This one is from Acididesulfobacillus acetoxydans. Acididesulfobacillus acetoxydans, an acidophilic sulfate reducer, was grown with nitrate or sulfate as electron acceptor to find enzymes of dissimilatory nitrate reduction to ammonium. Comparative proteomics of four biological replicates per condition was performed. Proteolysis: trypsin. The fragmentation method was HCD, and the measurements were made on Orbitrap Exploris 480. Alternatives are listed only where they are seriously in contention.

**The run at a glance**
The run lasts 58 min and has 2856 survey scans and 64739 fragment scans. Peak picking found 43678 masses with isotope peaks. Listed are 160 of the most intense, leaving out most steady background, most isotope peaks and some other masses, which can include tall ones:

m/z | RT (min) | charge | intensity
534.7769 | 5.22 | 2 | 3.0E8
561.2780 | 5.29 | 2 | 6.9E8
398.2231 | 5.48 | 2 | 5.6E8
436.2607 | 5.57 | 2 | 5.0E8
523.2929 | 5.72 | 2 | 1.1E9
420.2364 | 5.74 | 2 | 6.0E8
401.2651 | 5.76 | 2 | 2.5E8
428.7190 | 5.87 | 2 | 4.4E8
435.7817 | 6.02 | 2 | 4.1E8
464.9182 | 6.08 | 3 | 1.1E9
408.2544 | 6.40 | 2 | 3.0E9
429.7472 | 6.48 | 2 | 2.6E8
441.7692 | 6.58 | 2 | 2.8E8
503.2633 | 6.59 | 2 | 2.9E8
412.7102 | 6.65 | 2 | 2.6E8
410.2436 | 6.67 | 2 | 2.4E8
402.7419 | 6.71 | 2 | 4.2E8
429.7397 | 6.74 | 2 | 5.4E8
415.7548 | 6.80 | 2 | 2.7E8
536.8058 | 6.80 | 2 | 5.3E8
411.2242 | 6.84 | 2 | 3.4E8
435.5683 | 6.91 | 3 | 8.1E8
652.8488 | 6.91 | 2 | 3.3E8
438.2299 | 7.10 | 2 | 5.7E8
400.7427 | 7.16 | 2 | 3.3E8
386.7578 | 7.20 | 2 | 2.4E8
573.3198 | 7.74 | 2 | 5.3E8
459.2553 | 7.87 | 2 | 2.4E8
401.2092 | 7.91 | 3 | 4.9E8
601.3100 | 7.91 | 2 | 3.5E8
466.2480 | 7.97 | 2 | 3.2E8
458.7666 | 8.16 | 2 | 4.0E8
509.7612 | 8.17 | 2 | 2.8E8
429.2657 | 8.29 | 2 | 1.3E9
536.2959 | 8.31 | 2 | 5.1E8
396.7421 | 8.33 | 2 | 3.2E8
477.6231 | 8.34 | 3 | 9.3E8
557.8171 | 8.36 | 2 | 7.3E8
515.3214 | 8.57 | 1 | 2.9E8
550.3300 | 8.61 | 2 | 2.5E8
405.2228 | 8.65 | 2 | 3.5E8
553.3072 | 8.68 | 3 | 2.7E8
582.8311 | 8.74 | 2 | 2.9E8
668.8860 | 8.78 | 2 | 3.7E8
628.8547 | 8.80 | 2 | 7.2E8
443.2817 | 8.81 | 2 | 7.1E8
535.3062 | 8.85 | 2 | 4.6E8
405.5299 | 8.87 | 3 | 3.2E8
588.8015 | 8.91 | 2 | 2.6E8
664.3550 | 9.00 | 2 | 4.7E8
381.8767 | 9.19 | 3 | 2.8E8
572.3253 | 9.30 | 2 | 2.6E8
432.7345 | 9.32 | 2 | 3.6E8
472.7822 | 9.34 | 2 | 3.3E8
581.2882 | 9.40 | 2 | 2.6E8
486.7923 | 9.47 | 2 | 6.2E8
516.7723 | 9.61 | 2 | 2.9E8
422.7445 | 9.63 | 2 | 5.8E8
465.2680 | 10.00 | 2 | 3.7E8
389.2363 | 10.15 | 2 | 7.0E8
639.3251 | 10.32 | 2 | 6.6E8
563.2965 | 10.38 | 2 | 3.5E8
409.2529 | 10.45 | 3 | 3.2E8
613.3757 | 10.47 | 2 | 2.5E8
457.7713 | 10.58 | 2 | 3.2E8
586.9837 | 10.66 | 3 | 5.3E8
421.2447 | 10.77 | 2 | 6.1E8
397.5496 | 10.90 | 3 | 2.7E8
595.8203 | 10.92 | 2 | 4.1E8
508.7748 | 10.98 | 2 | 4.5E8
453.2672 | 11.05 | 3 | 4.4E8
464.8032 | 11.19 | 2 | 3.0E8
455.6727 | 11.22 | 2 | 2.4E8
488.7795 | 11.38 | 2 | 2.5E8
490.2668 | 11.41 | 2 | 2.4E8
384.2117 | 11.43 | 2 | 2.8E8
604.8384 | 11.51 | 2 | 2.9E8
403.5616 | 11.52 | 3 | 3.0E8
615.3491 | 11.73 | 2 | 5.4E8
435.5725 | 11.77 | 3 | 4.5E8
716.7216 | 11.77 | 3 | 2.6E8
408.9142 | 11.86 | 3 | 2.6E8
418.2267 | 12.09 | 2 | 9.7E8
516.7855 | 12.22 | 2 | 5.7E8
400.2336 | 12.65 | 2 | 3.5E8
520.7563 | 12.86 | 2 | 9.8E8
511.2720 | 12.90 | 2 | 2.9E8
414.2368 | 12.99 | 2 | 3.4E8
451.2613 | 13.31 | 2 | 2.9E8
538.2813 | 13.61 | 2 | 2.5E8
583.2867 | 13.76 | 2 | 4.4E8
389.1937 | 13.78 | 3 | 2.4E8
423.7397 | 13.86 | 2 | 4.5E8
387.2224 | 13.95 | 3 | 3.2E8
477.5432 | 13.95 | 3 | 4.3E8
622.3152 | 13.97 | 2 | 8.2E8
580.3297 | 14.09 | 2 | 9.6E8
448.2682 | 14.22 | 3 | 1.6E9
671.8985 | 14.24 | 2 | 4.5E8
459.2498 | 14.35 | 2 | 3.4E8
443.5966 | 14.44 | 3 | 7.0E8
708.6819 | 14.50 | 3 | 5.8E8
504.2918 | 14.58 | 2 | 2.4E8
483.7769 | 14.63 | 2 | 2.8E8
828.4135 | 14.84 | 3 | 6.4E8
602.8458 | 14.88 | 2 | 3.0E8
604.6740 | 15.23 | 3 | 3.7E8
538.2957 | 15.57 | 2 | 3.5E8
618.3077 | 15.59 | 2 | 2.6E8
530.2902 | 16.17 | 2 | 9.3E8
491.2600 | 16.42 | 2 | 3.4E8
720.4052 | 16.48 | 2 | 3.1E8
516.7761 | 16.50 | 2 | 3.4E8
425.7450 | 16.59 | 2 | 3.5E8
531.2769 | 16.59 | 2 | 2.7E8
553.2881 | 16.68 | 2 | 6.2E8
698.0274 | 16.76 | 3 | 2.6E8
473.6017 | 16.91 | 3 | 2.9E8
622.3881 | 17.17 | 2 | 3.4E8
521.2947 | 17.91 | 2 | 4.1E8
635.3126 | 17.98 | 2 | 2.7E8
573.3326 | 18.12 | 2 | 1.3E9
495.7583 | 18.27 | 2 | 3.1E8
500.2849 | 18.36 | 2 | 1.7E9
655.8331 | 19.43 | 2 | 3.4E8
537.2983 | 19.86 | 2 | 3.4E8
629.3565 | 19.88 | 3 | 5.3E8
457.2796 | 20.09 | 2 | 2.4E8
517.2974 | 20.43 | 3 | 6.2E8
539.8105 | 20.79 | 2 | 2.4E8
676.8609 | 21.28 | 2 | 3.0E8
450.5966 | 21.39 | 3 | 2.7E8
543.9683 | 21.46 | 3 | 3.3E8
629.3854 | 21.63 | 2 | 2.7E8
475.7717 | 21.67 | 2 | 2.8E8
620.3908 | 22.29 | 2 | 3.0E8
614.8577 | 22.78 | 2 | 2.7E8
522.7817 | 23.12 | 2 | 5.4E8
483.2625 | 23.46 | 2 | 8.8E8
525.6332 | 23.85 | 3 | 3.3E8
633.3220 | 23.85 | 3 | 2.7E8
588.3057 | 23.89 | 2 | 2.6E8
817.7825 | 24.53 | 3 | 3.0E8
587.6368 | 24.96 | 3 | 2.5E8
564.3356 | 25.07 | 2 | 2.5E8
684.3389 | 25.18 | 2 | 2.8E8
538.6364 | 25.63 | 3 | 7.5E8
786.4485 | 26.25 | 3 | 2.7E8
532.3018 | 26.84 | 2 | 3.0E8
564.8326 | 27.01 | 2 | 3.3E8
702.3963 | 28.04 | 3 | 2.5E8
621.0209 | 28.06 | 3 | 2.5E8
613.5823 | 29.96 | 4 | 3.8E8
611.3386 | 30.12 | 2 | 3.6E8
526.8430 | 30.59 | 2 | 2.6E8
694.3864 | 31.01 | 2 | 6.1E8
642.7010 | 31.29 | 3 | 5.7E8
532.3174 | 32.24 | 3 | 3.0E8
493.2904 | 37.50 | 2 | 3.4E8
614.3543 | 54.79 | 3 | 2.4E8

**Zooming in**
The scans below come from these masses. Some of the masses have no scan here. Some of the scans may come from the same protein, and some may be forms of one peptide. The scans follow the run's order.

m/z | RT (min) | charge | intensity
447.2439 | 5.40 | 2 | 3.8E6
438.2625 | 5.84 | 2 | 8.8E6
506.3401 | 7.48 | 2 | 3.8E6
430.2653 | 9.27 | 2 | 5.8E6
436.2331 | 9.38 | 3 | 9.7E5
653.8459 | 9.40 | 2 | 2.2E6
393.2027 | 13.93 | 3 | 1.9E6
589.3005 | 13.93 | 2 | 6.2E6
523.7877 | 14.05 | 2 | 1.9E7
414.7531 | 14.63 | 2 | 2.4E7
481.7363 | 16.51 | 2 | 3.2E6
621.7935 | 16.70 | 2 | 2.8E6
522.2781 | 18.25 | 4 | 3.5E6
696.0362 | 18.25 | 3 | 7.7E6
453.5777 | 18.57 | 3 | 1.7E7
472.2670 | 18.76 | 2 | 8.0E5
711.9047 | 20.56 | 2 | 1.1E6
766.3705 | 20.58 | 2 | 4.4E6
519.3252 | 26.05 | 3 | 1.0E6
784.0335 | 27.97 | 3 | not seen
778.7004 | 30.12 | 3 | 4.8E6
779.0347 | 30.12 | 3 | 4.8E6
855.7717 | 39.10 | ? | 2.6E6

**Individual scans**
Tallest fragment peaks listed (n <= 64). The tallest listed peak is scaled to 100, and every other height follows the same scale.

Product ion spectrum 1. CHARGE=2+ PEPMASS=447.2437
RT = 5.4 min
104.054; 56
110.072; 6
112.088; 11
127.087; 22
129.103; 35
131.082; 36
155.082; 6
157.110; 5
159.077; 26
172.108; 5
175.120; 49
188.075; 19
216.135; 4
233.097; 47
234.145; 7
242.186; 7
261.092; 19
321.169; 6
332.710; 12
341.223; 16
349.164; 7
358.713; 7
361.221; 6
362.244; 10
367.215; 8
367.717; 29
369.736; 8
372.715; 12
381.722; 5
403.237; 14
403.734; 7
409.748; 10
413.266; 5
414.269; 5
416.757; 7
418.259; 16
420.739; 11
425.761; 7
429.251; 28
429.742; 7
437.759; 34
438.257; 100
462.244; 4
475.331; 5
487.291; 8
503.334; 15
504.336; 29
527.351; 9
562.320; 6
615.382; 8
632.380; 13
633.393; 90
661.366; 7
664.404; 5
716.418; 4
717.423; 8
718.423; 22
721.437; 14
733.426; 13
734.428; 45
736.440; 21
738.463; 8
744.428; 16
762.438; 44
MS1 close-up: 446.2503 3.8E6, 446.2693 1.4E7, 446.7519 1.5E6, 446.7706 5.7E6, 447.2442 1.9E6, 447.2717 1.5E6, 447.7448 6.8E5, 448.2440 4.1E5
Interpretation: MEGTLKSK - confident
Source protein: Bifunctional protein PyrR (pyrR, A0A8S0X6W9)
Annotation: y2 +SK at 234.145; y3 +K at 362.244; y4 +L at 475.331; y6 +GT at 633.393; y7 +E at 762.438; y7^2 at 381.722; b2 +ME at 261.092; y1-H2O at 129.103; y2-H2O at 216.135; y6-H2O at 615.382; y7-H2O at 744.428; y7-H2O^2 at 372.715; a2 at 233.097; Imm-M at 104.054

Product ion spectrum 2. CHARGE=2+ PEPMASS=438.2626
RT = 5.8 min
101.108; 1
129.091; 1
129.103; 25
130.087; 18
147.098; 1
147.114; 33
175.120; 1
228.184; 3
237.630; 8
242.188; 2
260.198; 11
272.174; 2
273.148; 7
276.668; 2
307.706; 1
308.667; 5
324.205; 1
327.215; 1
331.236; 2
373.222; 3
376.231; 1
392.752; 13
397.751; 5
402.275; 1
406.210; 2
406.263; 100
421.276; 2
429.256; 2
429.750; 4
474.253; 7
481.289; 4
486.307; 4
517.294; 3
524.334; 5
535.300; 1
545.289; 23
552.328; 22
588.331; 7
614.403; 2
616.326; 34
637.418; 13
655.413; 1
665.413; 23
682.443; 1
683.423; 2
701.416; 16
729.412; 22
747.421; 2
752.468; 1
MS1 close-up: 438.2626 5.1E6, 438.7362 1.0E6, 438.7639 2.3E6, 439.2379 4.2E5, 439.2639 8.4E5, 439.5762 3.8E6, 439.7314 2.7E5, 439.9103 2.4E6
Interpretation: RVAM[+15.9949]AALK - confident
Source protein: Hut operon positive regulatory protein (DEACI_2584, A0A8S0W3V9)
Annotation: y1 +K at 147.114; y2 +L at 260.198; y3 +A at 331.236; y4 +A at 402.275; b3 +RVA at 327.215; b4 +M[+15.9949] at 474.253; b4^2 at 237.630; b5 +A at 545.289; b5^2 at 273.148; b6 +A at 616.326; b6^2 at 308.667; b7 +L at 729.412; y1-H2O at 129.103; y1-NH3 at 130.087; y2-H2O at 242.188; y7-CH4SO at 655.413; b5-CH4SO at 481.289; b6-CH4SO at 552.328; b7-CH4SO at 665.413; a2 at 228.184; a5 at 517.294; a6 at 588.331; a7 at 701.416; precursor-CH4SO^2 at 406.263; precursor-H2O^2 at 429.256; precursor-NH3^2 at 429.750; Imm-K at 101.108

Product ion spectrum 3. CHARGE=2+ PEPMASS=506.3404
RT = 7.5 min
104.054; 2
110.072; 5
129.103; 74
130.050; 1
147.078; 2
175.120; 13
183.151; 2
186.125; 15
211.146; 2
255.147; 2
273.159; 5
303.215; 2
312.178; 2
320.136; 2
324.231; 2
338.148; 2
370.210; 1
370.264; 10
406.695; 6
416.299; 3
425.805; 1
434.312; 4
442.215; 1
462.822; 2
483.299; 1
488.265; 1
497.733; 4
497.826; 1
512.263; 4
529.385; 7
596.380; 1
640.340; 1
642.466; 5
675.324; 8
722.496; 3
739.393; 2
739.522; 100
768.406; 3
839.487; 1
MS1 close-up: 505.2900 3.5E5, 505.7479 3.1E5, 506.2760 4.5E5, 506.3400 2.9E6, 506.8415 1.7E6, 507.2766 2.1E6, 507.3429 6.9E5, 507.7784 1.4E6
Interpretation: SGKPILLKR - confident
Source protein: 3-deoxy-8-phosphooctulonate synthase/3-deoxy-7-phosphoheptulonate synthase (DEACI_3137, A0A8S0X1Z1)
Annotation: y1 +R at 175.120; y2 +K at 303.215; y3 +L at 416.299; y4 +L at 529.385; y5 +I at 642.466; y6 +P at 739.522; y6^2 at 370.264; y7^2 +K at 434.312; y8^2 +G at 462.822; b3 +SGK at 273.159; b4 +P at 370.210; b5 +I at 483.299; b6 +L at 596.380; y6-NH3 at 722.496; y7-NH3^2 at 425.805; b3-H2O at 255.147; precursor-NH3^2 at 497.826; internal PI-CO at 183.151; internal GK at 186.125; internal PI at 211.146; internal PIL at 324.231

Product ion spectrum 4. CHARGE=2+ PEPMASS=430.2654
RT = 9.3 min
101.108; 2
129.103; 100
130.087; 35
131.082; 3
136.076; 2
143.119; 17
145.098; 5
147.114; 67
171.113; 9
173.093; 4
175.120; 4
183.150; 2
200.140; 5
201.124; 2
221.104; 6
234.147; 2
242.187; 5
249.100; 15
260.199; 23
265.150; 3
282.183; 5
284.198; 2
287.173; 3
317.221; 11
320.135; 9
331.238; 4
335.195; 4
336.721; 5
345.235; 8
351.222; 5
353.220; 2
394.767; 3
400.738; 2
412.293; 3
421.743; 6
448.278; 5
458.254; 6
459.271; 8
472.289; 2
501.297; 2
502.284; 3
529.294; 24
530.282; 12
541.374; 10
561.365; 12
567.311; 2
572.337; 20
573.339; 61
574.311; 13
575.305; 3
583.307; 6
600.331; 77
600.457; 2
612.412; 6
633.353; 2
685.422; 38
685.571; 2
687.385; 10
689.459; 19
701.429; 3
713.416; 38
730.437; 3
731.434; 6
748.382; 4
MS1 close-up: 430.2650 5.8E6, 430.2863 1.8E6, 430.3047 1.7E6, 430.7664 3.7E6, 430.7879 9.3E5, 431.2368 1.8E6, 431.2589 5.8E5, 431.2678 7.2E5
Relative to scan 2, this peptide measures about 15.99 Da lighter. The peaks in common include scan 2's y1, y2 and y3. Shifted by that mass, divided by the ion's charge: scan 2's b4 to 458.254, b5 to 529.294, b5^2 to 265.150, b6 to 600.331, b7 to 713.416.
Interpretation: RVAMAALK - fairly confident
Source protein: Hut operon positive regulatory protein (DEACI_2584, A0A8S0W3V9)
Annotation: y1 +K at 147.114; y2 +L at 260.199; y3 +A at 331.238; b4 at 458.254; b5 +A at 529.294; b5^2 at 265.150; b6 +A at 600.331; b7 +L at 713.416; y1-H2O at 129.103; y1-NH3 at 130.087; y2-H2O at 242.187; b6-NH3 at 583.307; a5 at 501.297; a6 at 572.337; a7 at 685.422; Imm-K at 101.108
Probable second peptide in the scan: AVKLLTSK (2+), giving b2 at 171.113; y2 at 234.147; y3 at 335.195; b4 at 412.293; y4 at 448.278; y5 at 561.365; y6 at 689.459

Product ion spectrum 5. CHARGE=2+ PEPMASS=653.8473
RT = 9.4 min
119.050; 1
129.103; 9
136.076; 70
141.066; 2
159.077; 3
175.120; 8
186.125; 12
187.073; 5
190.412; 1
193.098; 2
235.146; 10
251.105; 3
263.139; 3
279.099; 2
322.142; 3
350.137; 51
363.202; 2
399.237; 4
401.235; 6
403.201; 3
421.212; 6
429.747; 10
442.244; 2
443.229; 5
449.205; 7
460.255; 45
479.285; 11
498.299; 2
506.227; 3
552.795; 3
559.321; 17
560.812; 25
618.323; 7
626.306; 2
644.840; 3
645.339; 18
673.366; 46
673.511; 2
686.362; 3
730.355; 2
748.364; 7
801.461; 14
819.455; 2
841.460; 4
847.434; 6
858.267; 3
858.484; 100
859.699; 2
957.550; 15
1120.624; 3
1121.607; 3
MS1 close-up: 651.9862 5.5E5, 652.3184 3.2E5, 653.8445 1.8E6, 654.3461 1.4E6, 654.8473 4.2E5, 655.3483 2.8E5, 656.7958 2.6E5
Interpretation: ADYVGKNVPTSR - confident
Source protein: Bifunctional protein PyrR (pyrR, A0A8S0X6W9)
Annotation: y1 +R at 175.120; y3 +TS at 363.202; y4 +P at 460.255; y5 +V at 559.321; y6 +N at 673.366; y7 +K at 801.461; y7^2 at 401.235; y8 +G at 858.484; y8^2 at 429.747; y9 +V at 957.550; y9^2 at 479.285; y10 +Y at 1120.624; y10^2 at 560.812; y11^2 +D at 618.323; b2 +AD at 187.073; b3 +Y at 350.137; b4 +V at 449.205; b5 +G at 506.227; b7 +KN at 748.364; b8 +V at 847.434; y4-H2O at 442.244; y4-NH3 at 443.229; y8-NH3 at 841.460; b7-H2O at 730.355; a2 at 159.077; a3 at 322.142; a4 at 421.212; precursor-H2O^2 at 644.840; precursor-NH3^2 at 645.339; internal GK at 186.125; internal YV-CO at 235.146; internal DY-CO at 251.105; internal YV at 263.139; internal DY at 279.099; internal VGKN at 399.237; Imm-Y at 136.076

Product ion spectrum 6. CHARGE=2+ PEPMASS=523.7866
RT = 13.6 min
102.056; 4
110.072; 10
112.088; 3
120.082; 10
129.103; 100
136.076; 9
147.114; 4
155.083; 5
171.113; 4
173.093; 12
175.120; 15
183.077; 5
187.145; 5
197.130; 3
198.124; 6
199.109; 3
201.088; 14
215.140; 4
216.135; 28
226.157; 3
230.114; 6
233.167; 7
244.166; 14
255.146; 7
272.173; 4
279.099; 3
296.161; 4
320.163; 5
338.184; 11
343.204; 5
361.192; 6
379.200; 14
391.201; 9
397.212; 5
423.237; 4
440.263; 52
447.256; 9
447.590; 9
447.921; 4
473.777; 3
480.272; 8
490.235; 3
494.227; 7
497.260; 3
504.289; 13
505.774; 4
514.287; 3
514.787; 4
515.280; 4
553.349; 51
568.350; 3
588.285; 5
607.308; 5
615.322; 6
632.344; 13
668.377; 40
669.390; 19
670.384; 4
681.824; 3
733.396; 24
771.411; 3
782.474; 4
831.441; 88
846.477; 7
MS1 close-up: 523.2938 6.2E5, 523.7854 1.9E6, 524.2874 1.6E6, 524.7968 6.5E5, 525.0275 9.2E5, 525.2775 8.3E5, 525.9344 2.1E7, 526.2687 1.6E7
Interpretation: EALTQIM[+15.9949]PK - confident
Source protein: Hut operon positive regulatory protein (DEACI_2584, A0A8S0W3V9)
Annotation: y1 +K at 147.114; y2 +P at 244.166; y3 +M[+15.9949] at 391.201; y4 +I at 504.289; y5 +Q at 632.344; y6 +T at 733.396; y7 +L at 846.477; b2 +EA at 201.088; y1-H2O at 129.103; y2-H2O at 226.157; y5-CH4SO at 568.350; y5-NH3 at 615.322; b2-H2O at 183.077; b3-H2O at 296.161; b4-H2O at 397.212; a1 at 102.056; a2 at 173.093

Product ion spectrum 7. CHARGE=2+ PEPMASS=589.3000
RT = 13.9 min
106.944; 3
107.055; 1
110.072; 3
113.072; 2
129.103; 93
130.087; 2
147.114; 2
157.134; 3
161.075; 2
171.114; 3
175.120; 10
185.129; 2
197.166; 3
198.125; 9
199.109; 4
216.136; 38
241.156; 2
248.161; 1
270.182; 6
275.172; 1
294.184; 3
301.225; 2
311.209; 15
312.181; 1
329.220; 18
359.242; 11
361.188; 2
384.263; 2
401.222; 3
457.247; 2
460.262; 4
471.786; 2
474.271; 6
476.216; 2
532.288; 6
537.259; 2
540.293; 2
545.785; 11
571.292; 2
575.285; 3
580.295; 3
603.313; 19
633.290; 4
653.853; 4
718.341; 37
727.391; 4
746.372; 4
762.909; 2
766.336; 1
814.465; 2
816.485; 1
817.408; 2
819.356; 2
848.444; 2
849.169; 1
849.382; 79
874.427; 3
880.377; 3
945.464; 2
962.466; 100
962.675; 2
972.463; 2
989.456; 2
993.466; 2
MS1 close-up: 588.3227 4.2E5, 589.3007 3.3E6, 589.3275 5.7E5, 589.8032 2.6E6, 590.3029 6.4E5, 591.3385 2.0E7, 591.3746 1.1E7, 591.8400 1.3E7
Interpretation: SKLMDEDALR - confident
Source protein: Bifunctional protein PyrR (pyrR, A0A8S0X6W9)
Annotation: y1 +R at 175.120; y3 +AL at 359.242; y4 +D at 474.271; y5 +E at 603.313; y6 +D at 718.341; y7 +M at 849.382; y8 +L at 962.466; y9^2 +K at 545.785; b2 +SK at 216.136; b3 +L at 329.220; b4 +M at 460.262; b5 +D at 575.285; b7 +ED at 819.356; y4-NH3 at 457.247; b2-H2O at 198.125; b2-NH3 at 199.109; b3-H2O at 311.209; a3 at 301.225; precursor-H2O^2 at 580.295; internal AL-CO at 157.134; internal AL at 185.129
Probable second peptide in the scan: GMNGAIEEAER (2+), giving y5 at 633.290; y6 at 746.372; y7 at 817.408; y8 at 874.427

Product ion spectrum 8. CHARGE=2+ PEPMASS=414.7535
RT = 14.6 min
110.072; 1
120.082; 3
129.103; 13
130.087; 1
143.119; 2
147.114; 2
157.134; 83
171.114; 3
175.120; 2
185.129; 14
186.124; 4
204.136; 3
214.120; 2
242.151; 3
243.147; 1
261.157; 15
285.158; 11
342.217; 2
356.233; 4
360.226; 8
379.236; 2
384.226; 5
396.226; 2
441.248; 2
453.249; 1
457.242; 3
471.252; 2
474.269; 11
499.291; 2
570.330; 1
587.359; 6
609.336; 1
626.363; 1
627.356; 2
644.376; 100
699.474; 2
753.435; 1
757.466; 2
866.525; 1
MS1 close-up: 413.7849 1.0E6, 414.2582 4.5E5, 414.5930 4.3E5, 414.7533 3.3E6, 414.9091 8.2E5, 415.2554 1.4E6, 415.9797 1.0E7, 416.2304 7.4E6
Interpretation: AIGLNVGGK - confident
Source protein: Hut operon positive regulatory protein (DEACI_2584, A0A8S0W3V9)
Annotation: y1 +K at 147.114; y2 +G at 204.136; y3 +G at 261.157; y4 +V at 360.226; y5 +N at 474.269; y6 +L at 587.359; y7 +G at 644.376; y8 +I at 757.466; y8^2 at 379.236; b2 +AI at 185.129; b3 +G at 242.151; y1-H2O at 129.103; y1-NH3 at 130.087; y2-H2O at 186.124; y3-H2O at 243.147; y4-H2O at 342.217; y5-NH3 at 457.242; y6-NH3 at 570.330; y7-NH3 at 627.356; a2 at 157.134; internal IG-CO at 143.119; internal IG at 171.114; internal NV at 214.120; internal GLN at 285.158; internal GLNV at 384.226

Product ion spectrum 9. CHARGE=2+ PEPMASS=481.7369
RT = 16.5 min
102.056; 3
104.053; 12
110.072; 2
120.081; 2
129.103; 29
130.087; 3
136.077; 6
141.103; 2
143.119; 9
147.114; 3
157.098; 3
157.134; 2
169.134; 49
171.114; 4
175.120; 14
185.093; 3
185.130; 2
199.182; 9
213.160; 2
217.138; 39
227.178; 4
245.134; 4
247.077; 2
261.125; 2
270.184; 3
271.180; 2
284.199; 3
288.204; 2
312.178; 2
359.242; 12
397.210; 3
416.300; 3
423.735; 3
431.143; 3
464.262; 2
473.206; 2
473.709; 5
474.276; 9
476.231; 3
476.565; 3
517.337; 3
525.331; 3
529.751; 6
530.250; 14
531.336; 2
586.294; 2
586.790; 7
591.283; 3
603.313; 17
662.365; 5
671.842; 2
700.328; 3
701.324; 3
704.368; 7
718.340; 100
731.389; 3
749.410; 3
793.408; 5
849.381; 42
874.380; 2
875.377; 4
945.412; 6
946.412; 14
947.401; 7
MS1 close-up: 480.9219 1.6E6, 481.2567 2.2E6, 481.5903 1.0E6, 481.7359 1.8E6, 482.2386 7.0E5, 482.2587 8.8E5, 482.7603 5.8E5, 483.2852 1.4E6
Relative to scan 7, the neutral mass is about 215.13 Da lighter. Shared peaks include scan 7's y1, y3, y5, y6 and y7. Moved by the same mass: that scan's b4 to 245.134 (b2 here).
Interpretation: LMDEDALR - confident
Source protein: Bifunctional protein PyrR (pyrR, A0A8S0X6W9)
Annotation: y1 +R at 175.120; y2 +L at 288.204; y3 +A at 359.242; y5 +ED at 603.313; y6 +D at 718.340; y7 +M at 849.381; b2 +LM at 245.134; y2-NH3 at 271.180; y6-H2O at 700.328; a2 at 217.138; internal AL-CO at 157.134; internal AL at 185.130; internal MD at 247.077; internal DEDA at 431.143; Imm-E at 102.056; Imm-M at 104.053

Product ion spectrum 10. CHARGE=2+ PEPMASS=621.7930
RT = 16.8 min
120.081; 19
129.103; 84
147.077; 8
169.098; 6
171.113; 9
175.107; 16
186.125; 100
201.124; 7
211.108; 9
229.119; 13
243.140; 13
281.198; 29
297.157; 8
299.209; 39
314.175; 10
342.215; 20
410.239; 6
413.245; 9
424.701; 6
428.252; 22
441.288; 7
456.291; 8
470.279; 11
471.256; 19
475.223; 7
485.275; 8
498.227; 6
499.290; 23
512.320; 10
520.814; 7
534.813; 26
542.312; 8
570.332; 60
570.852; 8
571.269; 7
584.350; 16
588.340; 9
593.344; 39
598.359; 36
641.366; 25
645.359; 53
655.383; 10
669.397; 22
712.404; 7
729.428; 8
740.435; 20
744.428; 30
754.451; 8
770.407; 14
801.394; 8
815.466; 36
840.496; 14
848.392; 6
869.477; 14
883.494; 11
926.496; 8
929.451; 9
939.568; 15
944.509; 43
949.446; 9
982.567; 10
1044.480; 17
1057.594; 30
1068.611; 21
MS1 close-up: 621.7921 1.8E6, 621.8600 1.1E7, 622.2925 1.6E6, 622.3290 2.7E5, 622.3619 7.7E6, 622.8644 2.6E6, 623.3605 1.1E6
Interpretation: TPDQSRYTFAG - fairly confident
Source protein: 3-deoxy-8-phosphooctulonate synthase/3-deoxy-7-phosphoheptulonate synthase (DEACI_3137, A0A8S0X1Z1)
Annotation: y2 +AG at 147.077; y7 at 801.394; y8 +Q at 929.451; y9 +D at 1044.480; y10^2 +P at 571.269; b7 at 848.392; b7^2 at 424.701; b8 +T at 949.446; b8^2 at 475.223; a2 at 171.113; Imm-F at 120.081
Probable second peptide in the scan: GKIEAVGGKVEVG (2+), giving y2 at 175.107; b2 at 186.125; b3 at 299.209; b4 at 428.252; b5 at 499.290; y6 at 588.340; b6 at 598.359; y7 at 645.359; b7 at 655.383; b8 at 712.404; y8 at 744.428; y9 at 815.466; b9 at 840.496; b10 at 939.568; y10 at 944.509; y11 at 1057.594; b11 at 1068.611

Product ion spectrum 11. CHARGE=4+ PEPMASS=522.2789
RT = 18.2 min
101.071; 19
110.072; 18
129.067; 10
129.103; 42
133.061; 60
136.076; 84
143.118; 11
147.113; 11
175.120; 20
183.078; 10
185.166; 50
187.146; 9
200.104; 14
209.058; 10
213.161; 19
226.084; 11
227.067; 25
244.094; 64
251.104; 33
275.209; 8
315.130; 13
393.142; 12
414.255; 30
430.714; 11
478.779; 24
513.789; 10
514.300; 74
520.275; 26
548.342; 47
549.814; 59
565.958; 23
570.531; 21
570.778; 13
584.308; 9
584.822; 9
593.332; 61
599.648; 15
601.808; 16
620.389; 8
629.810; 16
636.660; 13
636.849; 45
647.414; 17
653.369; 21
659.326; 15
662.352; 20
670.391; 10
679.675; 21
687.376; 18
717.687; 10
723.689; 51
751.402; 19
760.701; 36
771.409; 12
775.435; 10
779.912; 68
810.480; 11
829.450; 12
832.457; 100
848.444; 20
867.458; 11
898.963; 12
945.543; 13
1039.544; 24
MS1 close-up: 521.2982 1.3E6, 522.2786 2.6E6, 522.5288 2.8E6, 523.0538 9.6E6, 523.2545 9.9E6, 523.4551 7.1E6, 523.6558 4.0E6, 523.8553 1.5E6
Interpretation: QGIKTAAVDYGGDYVSSVKK - fairly confident
Source protein: Hut operon positive regulatory protein (DEACI_2584, A0A8S0W3V9)
Annotation: y1 +K at 147.113; y2 +K at 275.209; y5 +SSV at 548.342; y6 +V at 647.414; y7 +Y at 810.480; y10 +GGD at 1039.544; y10^2 at 520.275; y11^2 +Y at 601.808; y12^2 +D at 659.326; b7 at 670.391; y1-H2O at 129.103; b7-NH3 at 653.369; b9-NH3 at 867.458; b13-H2O^2 at 629.810; a1 at 101.071; internal DYGG at 393.142; Imm-Y at 136.076

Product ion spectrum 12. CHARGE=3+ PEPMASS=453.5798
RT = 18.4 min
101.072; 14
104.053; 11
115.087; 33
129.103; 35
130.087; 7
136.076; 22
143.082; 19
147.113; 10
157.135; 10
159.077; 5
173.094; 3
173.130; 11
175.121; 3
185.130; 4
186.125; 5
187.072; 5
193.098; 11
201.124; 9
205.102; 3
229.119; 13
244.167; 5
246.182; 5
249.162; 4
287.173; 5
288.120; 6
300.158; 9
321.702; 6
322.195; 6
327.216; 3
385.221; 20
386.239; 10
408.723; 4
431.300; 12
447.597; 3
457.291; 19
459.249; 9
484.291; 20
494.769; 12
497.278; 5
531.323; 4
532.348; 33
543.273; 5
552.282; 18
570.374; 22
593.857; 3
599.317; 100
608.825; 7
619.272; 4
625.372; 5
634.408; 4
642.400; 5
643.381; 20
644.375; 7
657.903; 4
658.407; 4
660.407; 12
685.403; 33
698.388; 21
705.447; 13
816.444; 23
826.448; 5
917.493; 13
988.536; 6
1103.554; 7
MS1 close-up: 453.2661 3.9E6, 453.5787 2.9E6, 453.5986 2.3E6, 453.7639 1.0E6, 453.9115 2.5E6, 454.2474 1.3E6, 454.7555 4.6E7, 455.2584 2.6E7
Interpretation: AALDATMDLGRPK - confident
Source protein: Bifunctional protein PyrR (pyrR, A0A8S0X6W9)
Annotation: y1 +K at 147.113; y2 +P at 244.167; y4 +GR at 457.291; y5 +L at 570.374; y6 +D at 685.403; y7 +M at 816.444; y7^2 at 408.723; y8 +T at 917.493; y8^2 at 459.249; y9 +A at 988.536; y9^2 at 494.769; y10 +D at 1103.554; y10^2 at 552.282; y11^2 +L at 608.825; b2 +AA at 143.082; y1-H2O at 129.103; y1-NH3 at 130.087; a2 at 115.087; internal DAT at 288.120; internal ALD at 300.158; internal LGR at 327.216; Imm-M at 104.053
Probable second peptide in the scan: RIDVDVQTGKVK (3+), giving y2 at 246.182; b3 at 385.221; y4 at 431.300; b4 at 484.291; y5 at 532.348; b5 at 599.317; y6 at 660.407; b6 at 698.388; b7 at 826.448

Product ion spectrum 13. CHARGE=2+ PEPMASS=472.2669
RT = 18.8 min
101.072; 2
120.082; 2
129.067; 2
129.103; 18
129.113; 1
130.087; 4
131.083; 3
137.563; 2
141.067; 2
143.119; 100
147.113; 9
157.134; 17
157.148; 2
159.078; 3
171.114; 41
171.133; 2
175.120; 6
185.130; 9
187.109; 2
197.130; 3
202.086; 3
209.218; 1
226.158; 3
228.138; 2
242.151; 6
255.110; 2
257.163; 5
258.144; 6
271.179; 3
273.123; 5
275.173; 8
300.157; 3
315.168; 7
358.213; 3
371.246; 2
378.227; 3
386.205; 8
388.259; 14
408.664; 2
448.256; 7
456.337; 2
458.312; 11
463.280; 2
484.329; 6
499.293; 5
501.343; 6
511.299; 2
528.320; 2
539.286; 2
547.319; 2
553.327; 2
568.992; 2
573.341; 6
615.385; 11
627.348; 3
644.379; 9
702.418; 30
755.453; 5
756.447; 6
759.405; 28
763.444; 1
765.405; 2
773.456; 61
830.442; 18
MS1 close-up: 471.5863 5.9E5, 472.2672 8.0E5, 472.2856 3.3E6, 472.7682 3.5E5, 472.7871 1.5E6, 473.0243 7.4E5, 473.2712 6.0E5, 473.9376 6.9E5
Interpretation: LADADGILR - confident
Source protein: N-acetylmuramic acid 6-phosphate etherase (murQ, A0A8S0W459)
Annotation: y1 +R at 175.120; y4 +GIL at 458.312; y5 +D at 573.341; y6 +A at 644.379; y7 +D at 759.405; y8 +A at 830.442; b2 +LA at 185.130; b3 +D at 300.157; y2-NH3 at 271.179; y6-NH3 at 627.348; a2 at 157.134; Imm-R at 129.113
Probable second peptide in the scan: GLASNILQK (2+), giving y1 at 147.113; b2 at 171.114; b3 at 242.151; y2 at 275.173; y3 at 388.259; y4 at 501.343; y5 at 615.385; y6 at 702.418; y7 at 773.456

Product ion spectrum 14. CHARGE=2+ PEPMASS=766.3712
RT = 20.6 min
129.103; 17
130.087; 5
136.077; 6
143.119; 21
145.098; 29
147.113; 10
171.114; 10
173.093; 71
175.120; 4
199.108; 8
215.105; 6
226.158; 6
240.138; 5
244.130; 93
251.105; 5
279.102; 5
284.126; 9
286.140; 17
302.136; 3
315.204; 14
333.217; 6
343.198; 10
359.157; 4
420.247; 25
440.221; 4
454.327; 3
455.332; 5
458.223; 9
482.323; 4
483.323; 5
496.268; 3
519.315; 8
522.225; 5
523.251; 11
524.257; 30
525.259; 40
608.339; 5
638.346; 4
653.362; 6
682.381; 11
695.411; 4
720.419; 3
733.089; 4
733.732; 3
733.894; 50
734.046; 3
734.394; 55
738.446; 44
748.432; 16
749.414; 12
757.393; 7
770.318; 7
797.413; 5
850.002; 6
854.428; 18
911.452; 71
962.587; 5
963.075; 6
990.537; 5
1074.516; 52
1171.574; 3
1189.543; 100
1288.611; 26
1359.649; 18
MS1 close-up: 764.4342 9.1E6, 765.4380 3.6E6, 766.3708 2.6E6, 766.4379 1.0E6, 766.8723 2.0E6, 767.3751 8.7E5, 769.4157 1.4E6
Interpretation: TAAVDYGGDYVSSVK - confident
Source protein: Hut operon positive regulatory protein (DEACI_2584, A0A8S0W3V9)
Annotation: y1 +K at 147.113; y3 +SV at 333.217; y4 +S at 420.247; y5 +V at 519.315; y6 +Y at 682.381; y7 +D at 797.413; y8 +G at 854.428; y9 +G at 911.452; y10 +Y at 1074.516; y11 +D at 1189.543; y12 +V at 1288.611; y13 +A at 1359.649; b2 +TA at 173.093; b3 +A at 244.130; b4 +V at 343.198; b5 +D at 458.223; y1-H2O at 129.103; y1-NH3 at 130.087; y3-H2O at 315.204; b5-H2O at 440.221; a2 at 145.098; internal AV-CO at 143.119; internal AV at 171.114; internal VD at 215.105; internal AVD at 286.140; Imm-Y at 136.077

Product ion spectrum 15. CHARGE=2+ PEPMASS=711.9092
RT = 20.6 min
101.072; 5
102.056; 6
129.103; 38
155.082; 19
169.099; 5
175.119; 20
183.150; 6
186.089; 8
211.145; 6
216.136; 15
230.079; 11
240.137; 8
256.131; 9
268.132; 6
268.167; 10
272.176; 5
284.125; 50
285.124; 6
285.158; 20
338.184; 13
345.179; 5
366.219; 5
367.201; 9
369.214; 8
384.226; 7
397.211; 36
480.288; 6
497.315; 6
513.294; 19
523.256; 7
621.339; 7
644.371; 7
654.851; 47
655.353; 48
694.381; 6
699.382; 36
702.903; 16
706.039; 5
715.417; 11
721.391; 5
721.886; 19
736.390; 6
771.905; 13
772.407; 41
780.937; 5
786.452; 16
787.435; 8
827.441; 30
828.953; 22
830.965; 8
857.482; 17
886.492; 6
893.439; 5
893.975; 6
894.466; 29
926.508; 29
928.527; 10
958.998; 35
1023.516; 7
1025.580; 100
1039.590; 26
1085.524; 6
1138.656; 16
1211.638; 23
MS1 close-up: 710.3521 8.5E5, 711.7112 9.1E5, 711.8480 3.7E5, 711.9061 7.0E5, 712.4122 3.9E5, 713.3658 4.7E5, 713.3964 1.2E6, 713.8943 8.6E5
Interpretation: QGVVLVQPEQAVR - confident
Source protein: Export-related chaperone protein CsaA (DEACI_0857, A0A8S0Y214)
Annotation: y1 +R at 175.119; y6 at 699.382; y7 +Q at 827.441; y8 +V at 926.508; y9 +L at 1039.590; y10 +V at 1138.656; b2 +QG at 186.089; b3 +V at 285.158; b4 +V at 384.226; b5 +L at 497.315; b3-NH3 at 268.132; b4-H2O at 366.219; b4-NH3 at 367.201; b5-NH3 at 480.288; a1 at 101.072; precursor-H2O^2 at 702.903; Imm-E at 102.056

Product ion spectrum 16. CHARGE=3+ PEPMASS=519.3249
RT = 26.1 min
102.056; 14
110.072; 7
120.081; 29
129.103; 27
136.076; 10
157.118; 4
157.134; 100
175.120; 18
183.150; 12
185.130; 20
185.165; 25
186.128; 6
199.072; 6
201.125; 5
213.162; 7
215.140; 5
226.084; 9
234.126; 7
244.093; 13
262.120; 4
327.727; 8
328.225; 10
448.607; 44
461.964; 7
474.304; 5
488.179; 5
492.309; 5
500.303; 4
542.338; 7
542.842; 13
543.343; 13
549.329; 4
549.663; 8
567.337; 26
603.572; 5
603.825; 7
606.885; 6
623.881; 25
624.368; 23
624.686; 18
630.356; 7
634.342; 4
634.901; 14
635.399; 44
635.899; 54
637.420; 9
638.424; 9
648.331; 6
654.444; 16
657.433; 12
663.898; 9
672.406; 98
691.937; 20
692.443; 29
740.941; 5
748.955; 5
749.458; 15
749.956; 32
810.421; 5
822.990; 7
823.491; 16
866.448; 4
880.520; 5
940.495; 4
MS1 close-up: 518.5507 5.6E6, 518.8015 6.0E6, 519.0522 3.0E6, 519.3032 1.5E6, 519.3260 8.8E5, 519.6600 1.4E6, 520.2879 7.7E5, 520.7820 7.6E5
Interpretation: IVPIMRPFKLVSR - confident
Source protein: 3-deoxy-8-phosphooctulonate synthase/3-deoxy-7-phosphoheptulonate synthase (DEACI_3137, A0A8S0X1Z1)
Annotation: y1 +R at 175.120; y4 +LVS at 474.304; y9^2 at 567.337; y10^2 +I at 623.881; y11^2 +P at 672.406; y11^3 at 448.607; b2 +IV at 213.162; y11-NH3^2 at 663.898; a2 at 185.165; Imm-F at 120.081

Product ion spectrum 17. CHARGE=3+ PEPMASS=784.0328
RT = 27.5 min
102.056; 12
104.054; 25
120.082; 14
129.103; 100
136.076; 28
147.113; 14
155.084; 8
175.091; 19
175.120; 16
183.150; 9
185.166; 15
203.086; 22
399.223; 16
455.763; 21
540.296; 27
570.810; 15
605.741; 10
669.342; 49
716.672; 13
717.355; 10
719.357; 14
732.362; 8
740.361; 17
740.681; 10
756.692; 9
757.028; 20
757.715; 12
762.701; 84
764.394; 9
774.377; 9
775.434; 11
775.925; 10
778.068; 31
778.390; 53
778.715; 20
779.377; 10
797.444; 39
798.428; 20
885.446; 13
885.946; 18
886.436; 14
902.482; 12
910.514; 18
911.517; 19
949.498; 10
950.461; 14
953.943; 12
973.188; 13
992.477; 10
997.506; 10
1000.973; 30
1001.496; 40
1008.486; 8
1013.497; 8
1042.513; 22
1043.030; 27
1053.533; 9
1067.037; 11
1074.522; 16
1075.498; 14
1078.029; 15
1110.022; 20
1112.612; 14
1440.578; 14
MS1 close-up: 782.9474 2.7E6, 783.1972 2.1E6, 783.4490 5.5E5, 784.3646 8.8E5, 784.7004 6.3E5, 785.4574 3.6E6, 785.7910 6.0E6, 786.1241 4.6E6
Interpretation: MAM[+15.9949]TESREEETELKEFFAR - confident
Source protein: Hut operon positive regulatory protein (DEACI_2584, A0A8S0W3V9)
Annotation: y1 +R at 175.120; y4 +FFA at 540.296; y5 +E at 669.342; y6 +K at 797.444; y6^2 at 399.223; y7 +L at 910.514; y7^2 at 455.763; y9^2 +TE at 570.810; y14^2 at 885.946; y15^2 +E at 950.461; y17^3 +M[+15.9949]T at 716.672; y18^2 +A at 1110.022; b2 +MA at 203.086; b10^2 at 605.741; b12 +TE at 1440.578; y16-NH3^2 at 992.477; y18-CH4SO^2 at 1078.029; a2 at 175.091; precursor-CH4SO^3 at 762.701; Imm-E at 102.056; Imm-M at 104.054; Imm-F at 120.082; y7 13C at 911.517

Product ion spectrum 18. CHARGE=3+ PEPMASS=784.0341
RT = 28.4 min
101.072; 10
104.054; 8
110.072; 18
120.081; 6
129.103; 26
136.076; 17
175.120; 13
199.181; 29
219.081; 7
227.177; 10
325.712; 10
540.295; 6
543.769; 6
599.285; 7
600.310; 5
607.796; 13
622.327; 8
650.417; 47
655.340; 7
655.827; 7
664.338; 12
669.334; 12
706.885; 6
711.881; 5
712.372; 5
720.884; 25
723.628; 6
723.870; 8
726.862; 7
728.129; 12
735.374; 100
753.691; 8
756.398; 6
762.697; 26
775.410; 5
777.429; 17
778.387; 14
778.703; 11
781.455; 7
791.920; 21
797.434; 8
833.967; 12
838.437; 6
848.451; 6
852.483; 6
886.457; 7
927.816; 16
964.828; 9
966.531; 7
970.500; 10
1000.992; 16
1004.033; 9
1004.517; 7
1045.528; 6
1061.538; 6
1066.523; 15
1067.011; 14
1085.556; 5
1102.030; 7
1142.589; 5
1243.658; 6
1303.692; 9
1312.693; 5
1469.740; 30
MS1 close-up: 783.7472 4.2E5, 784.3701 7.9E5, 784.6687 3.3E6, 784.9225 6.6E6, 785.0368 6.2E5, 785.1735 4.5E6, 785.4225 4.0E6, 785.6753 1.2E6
The same precursor as scan 17. A modification may sit on another residue here, which would move the fragments between the two sites. Shared peaks include scan 17's y1, y4, y5 and y6.
Interpretation: M[+15.9949]AMTESREEETELKEFFAR - fairly confident
Source protein: Hut operon positive regulatory protein (DEACI_2584, A0A8S0W3V9)
Annotation: y1 +R at 175.120; y4 +FFA at 540.295; y5 +E at 669.334; y6 +K at 797.434; y16^2 at 1000.992; y17^2 +M at 1066.523; y18^2 +A at 1102.030; b2 +M[+15.9949]A at 219.081; precursor-CH4SO^3 at 762.697; Imm-M at 104.054; Imm-F at 120.081
Probable second peptide in the scan: LIQGGETKEYLAHLIPEGGYNAMPKLHR (4+), giving b2 at 227.177; y5 at 650.417; y6 at 781.455; y8 at 966.531; b12 at 1303.692; y13 at 1469.740

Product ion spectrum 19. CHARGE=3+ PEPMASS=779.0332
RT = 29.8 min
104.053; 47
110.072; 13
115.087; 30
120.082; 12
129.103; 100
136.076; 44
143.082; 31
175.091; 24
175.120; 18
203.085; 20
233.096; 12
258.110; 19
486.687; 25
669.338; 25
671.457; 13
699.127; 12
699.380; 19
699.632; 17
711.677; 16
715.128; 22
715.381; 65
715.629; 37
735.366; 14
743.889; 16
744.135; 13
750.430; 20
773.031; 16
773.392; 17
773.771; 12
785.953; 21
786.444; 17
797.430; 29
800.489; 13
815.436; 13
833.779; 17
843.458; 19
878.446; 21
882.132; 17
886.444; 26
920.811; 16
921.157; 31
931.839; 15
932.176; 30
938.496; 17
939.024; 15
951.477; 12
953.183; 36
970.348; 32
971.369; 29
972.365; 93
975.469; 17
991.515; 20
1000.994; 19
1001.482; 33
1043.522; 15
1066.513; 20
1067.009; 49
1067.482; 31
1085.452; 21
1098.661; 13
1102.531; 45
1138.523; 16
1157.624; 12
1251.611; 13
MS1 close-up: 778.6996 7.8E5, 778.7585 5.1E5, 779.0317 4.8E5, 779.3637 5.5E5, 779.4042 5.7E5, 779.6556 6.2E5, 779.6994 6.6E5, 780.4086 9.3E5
Interpretation: MAMTESR[+0.9840]EEETELKEFFAR - doubtful or MAMTESREEETELKEFFAR via the M+1 peak - doubtful
Source protein: Hut operon positive regulatory protein (DEACI_2584, A0A8S0W3V9), if the peptide is right
Annotation (top candidate): y1 +R at 175.120; y5 at 669.338; y6 +K at 797.430; y14^2 at 886.444; y16^2 +TE at 1001.482; y17^2 +M at 1067.009; y18^2 +A at 1102.531; b2 +MA at 203.085; a2 at 175.091; precursor-H2O^3 at 773.031; Imm-M at 104.053; Imm-F at 120.082

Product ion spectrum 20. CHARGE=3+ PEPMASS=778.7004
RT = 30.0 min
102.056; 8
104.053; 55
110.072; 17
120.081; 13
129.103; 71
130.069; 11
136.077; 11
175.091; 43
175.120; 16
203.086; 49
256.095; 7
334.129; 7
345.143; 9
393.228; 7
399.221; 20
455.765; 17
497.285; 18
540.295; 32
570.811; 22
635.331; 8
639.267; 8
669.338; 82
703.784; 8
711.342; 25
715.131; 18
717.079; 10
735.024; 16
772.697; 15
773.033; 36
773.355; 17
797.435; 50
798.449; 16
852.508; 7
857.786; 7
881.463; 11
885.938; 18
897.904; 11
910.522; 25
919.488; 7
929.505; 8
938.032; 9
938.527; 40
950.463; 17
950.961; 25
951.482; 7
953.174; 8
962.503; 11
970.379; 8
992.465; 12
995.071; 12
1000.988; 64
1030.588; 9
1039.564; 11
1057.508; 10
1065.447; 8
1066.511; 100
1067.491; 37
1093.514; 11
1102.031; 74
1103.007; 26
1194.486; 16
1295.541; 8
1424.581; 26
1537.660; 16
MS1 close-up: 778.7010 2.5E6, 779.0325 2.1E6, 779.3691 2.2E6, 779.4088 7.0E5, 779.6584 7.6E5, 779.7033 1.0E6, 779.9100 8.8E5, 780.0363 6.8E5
Relative to scan 17, this peptide measures about 16.00 Da lighter. Recurring here: scan 17's y5, y6, y6^2, y7, y7^2, y9^2, y14^2 and y15^2. Moved by the same mass, divided by the ion's charge: that scan's b12 to 1424.581, y17^3 to 711.342, y18^2 to 1102.031.
Interpretation: MAMTESREEETELKEFFAR - confident
Source protein: Hut operon positive regulatory protein (DEACI_2584, A0A8S0W3V9)
Annotation: y1 +R at 175.120; y3 +FA at 393.228; y4 +F at 540.295; y5 +E at 669.338; y6 +K at 797.435; y6^2 at 399.221; y7 +L at 910.522; y7^2 at 455.765; y8 +E at 1039.564; y9^2 +T at 570.811; y10^2 +E at 635.331; y14^2 at 885.938; y15^2 +E at 950.463; y16^2 +T at 1000.988; y17^2 +M at 1066.511; y17^3 at 711.342; y18^2 +A at 1102.031; y18^3 at 735.024; b2 +MA at 203.086; b3 +M at 334.129; b9 at 1065.447; b10 +E at 1194.486; b11 +T at 1295.541; b12 +E at 1424.581; b13 +L at 1537.660; b15^2 +KE at 897.904; y16-NH3^2 at 992.465; y17-H2O^2 at 1057.508; y18-NH3^2 at 1093.514; b11-H2O^2 at 639.267; b12-H2O^2 at 703.784; a2 at 175.091; precursor-H2O^3 at 772.697; precursor-NH3^3 at 773.033; Imm-E at 102.056; Imm-M at 104.053; Imm-F at 120.081; y15^2 13C at 950.961

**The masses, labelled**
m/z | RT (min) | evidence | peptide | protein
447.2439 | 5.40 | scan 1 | MEGTLKSK | pyrR
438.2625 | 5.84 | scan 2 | RVAM[+15.9949]AALK | Hut operon positive regulatory protein (A0A8S0W3V9)
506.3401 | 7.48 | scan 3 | SGKPILLKR | 3-deoxy-8-phosphooctulonate synthase/3-deoxy-7-phosphoheptulonate synthase (A0A8S0X1Z1)
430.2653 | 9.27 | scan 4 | RVAMAALK | Hut operon positive regulatory protein (A0A8S0W3V9)
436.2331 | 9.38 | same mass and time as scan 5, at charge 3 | ADYVGKNVPTSR | pyrR
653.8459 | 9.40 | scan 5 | ADYVGKNVPTSR | pyrR
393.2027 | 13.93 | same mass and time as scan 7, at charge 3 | SKLMDEDALR | pyrR
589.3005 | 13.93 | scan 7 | SKLMDEDALR | pyrR
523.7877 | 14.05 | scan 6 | EALTQIM[+15.9949]PK | Hut operon positive regulatory protein (A0A8S0W3V9)
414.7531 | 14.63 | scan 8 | AIGLNVGGK | Hut operon positive regulatory protein (A0A8S0W3V9)
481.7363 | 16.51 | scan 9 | LMDEDALR | pyrR
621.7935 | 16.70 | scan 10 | TPDQSRYTFAG | 3-deoxy-8-phosphooctulonate synthase/3-deoxy-7-phosphoheptulonate synthase (A0A8S0X1Z1)
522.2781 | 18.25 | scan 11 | QGIKTAAVDYGGDYVSSVKK | Hut operon positive regulatory protein (A0A8S0W3V9)
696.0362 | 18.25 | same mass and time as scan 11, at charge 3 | QGIKTAAVDYGGDYVSSVKK | Hut operon positive regulatory protein (A0A8S0W3V9)
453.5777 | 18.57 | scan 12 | AALDATMDLGRPK | pyrR
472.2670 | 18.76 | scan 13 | LADADGILR | murQ
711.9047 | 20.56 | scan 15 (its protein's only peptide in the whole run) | QGVVLVQPEQAVR | Export-related chaperone protein CsaA (A0A8S0Y214) (rests on one peptide)
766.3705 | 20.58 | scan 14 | TAAVDYGGDYVSSVK | Hut operon positive regulatory protein (A0A8S0W3V9)
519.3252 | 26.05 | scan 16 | IVPIMRPFKLVSR | 3-deoxy-8-phosphooctulonate synthase/3-deoxy-7-phosphoheptulonate synthase (A0A8S0X1Z1)
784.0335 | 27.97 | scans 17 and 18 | MAM[+15.9949]TESREEETELKEFFAR | Hut operon positive regulatory protein (A0A8S0W3V9)
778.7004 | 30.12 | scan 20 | MAMTESREEETELKEFFAR | Hut operon positive regulatory protein (A0A8S0W3V9)
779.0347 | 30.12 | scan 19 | MAMTESR[+0.9840]EEETELKEFFAR (only a guess) | Hut operon positive regulatory protein (A0A8S0W3V9), if the peptide is right
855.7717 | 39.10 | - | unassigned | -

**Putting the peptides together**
- Scans 1, 5, 7, 9 and 12: 5 peptides of Bifunctional protein PyrR (pyrR, A0A8S0X6W9). These scans cover residues 1-16, 116-128 and 147-158 of its 184 residues.
- Scans 2, 4, 6, 8, 11, 14, 17, 18 and 20: 6 peptides of Hut operon positive regulatory protein (DEACI_2584, A0A8S0W3V9). These scans cover residues 7-53 and 84-101 of its 141 residues. Scan 19 may belong here too.
- Scans 3, 10 and 16: 3 peptides of 3-deoxy-8-phosphooctulonate synthase/3-deoxy-7-phosphoheptulonate synthase (DEACI_3137, A0A8S0X1Z1). These scans cover residues 62-74, 200-208 and 342-352 of its 352 residues.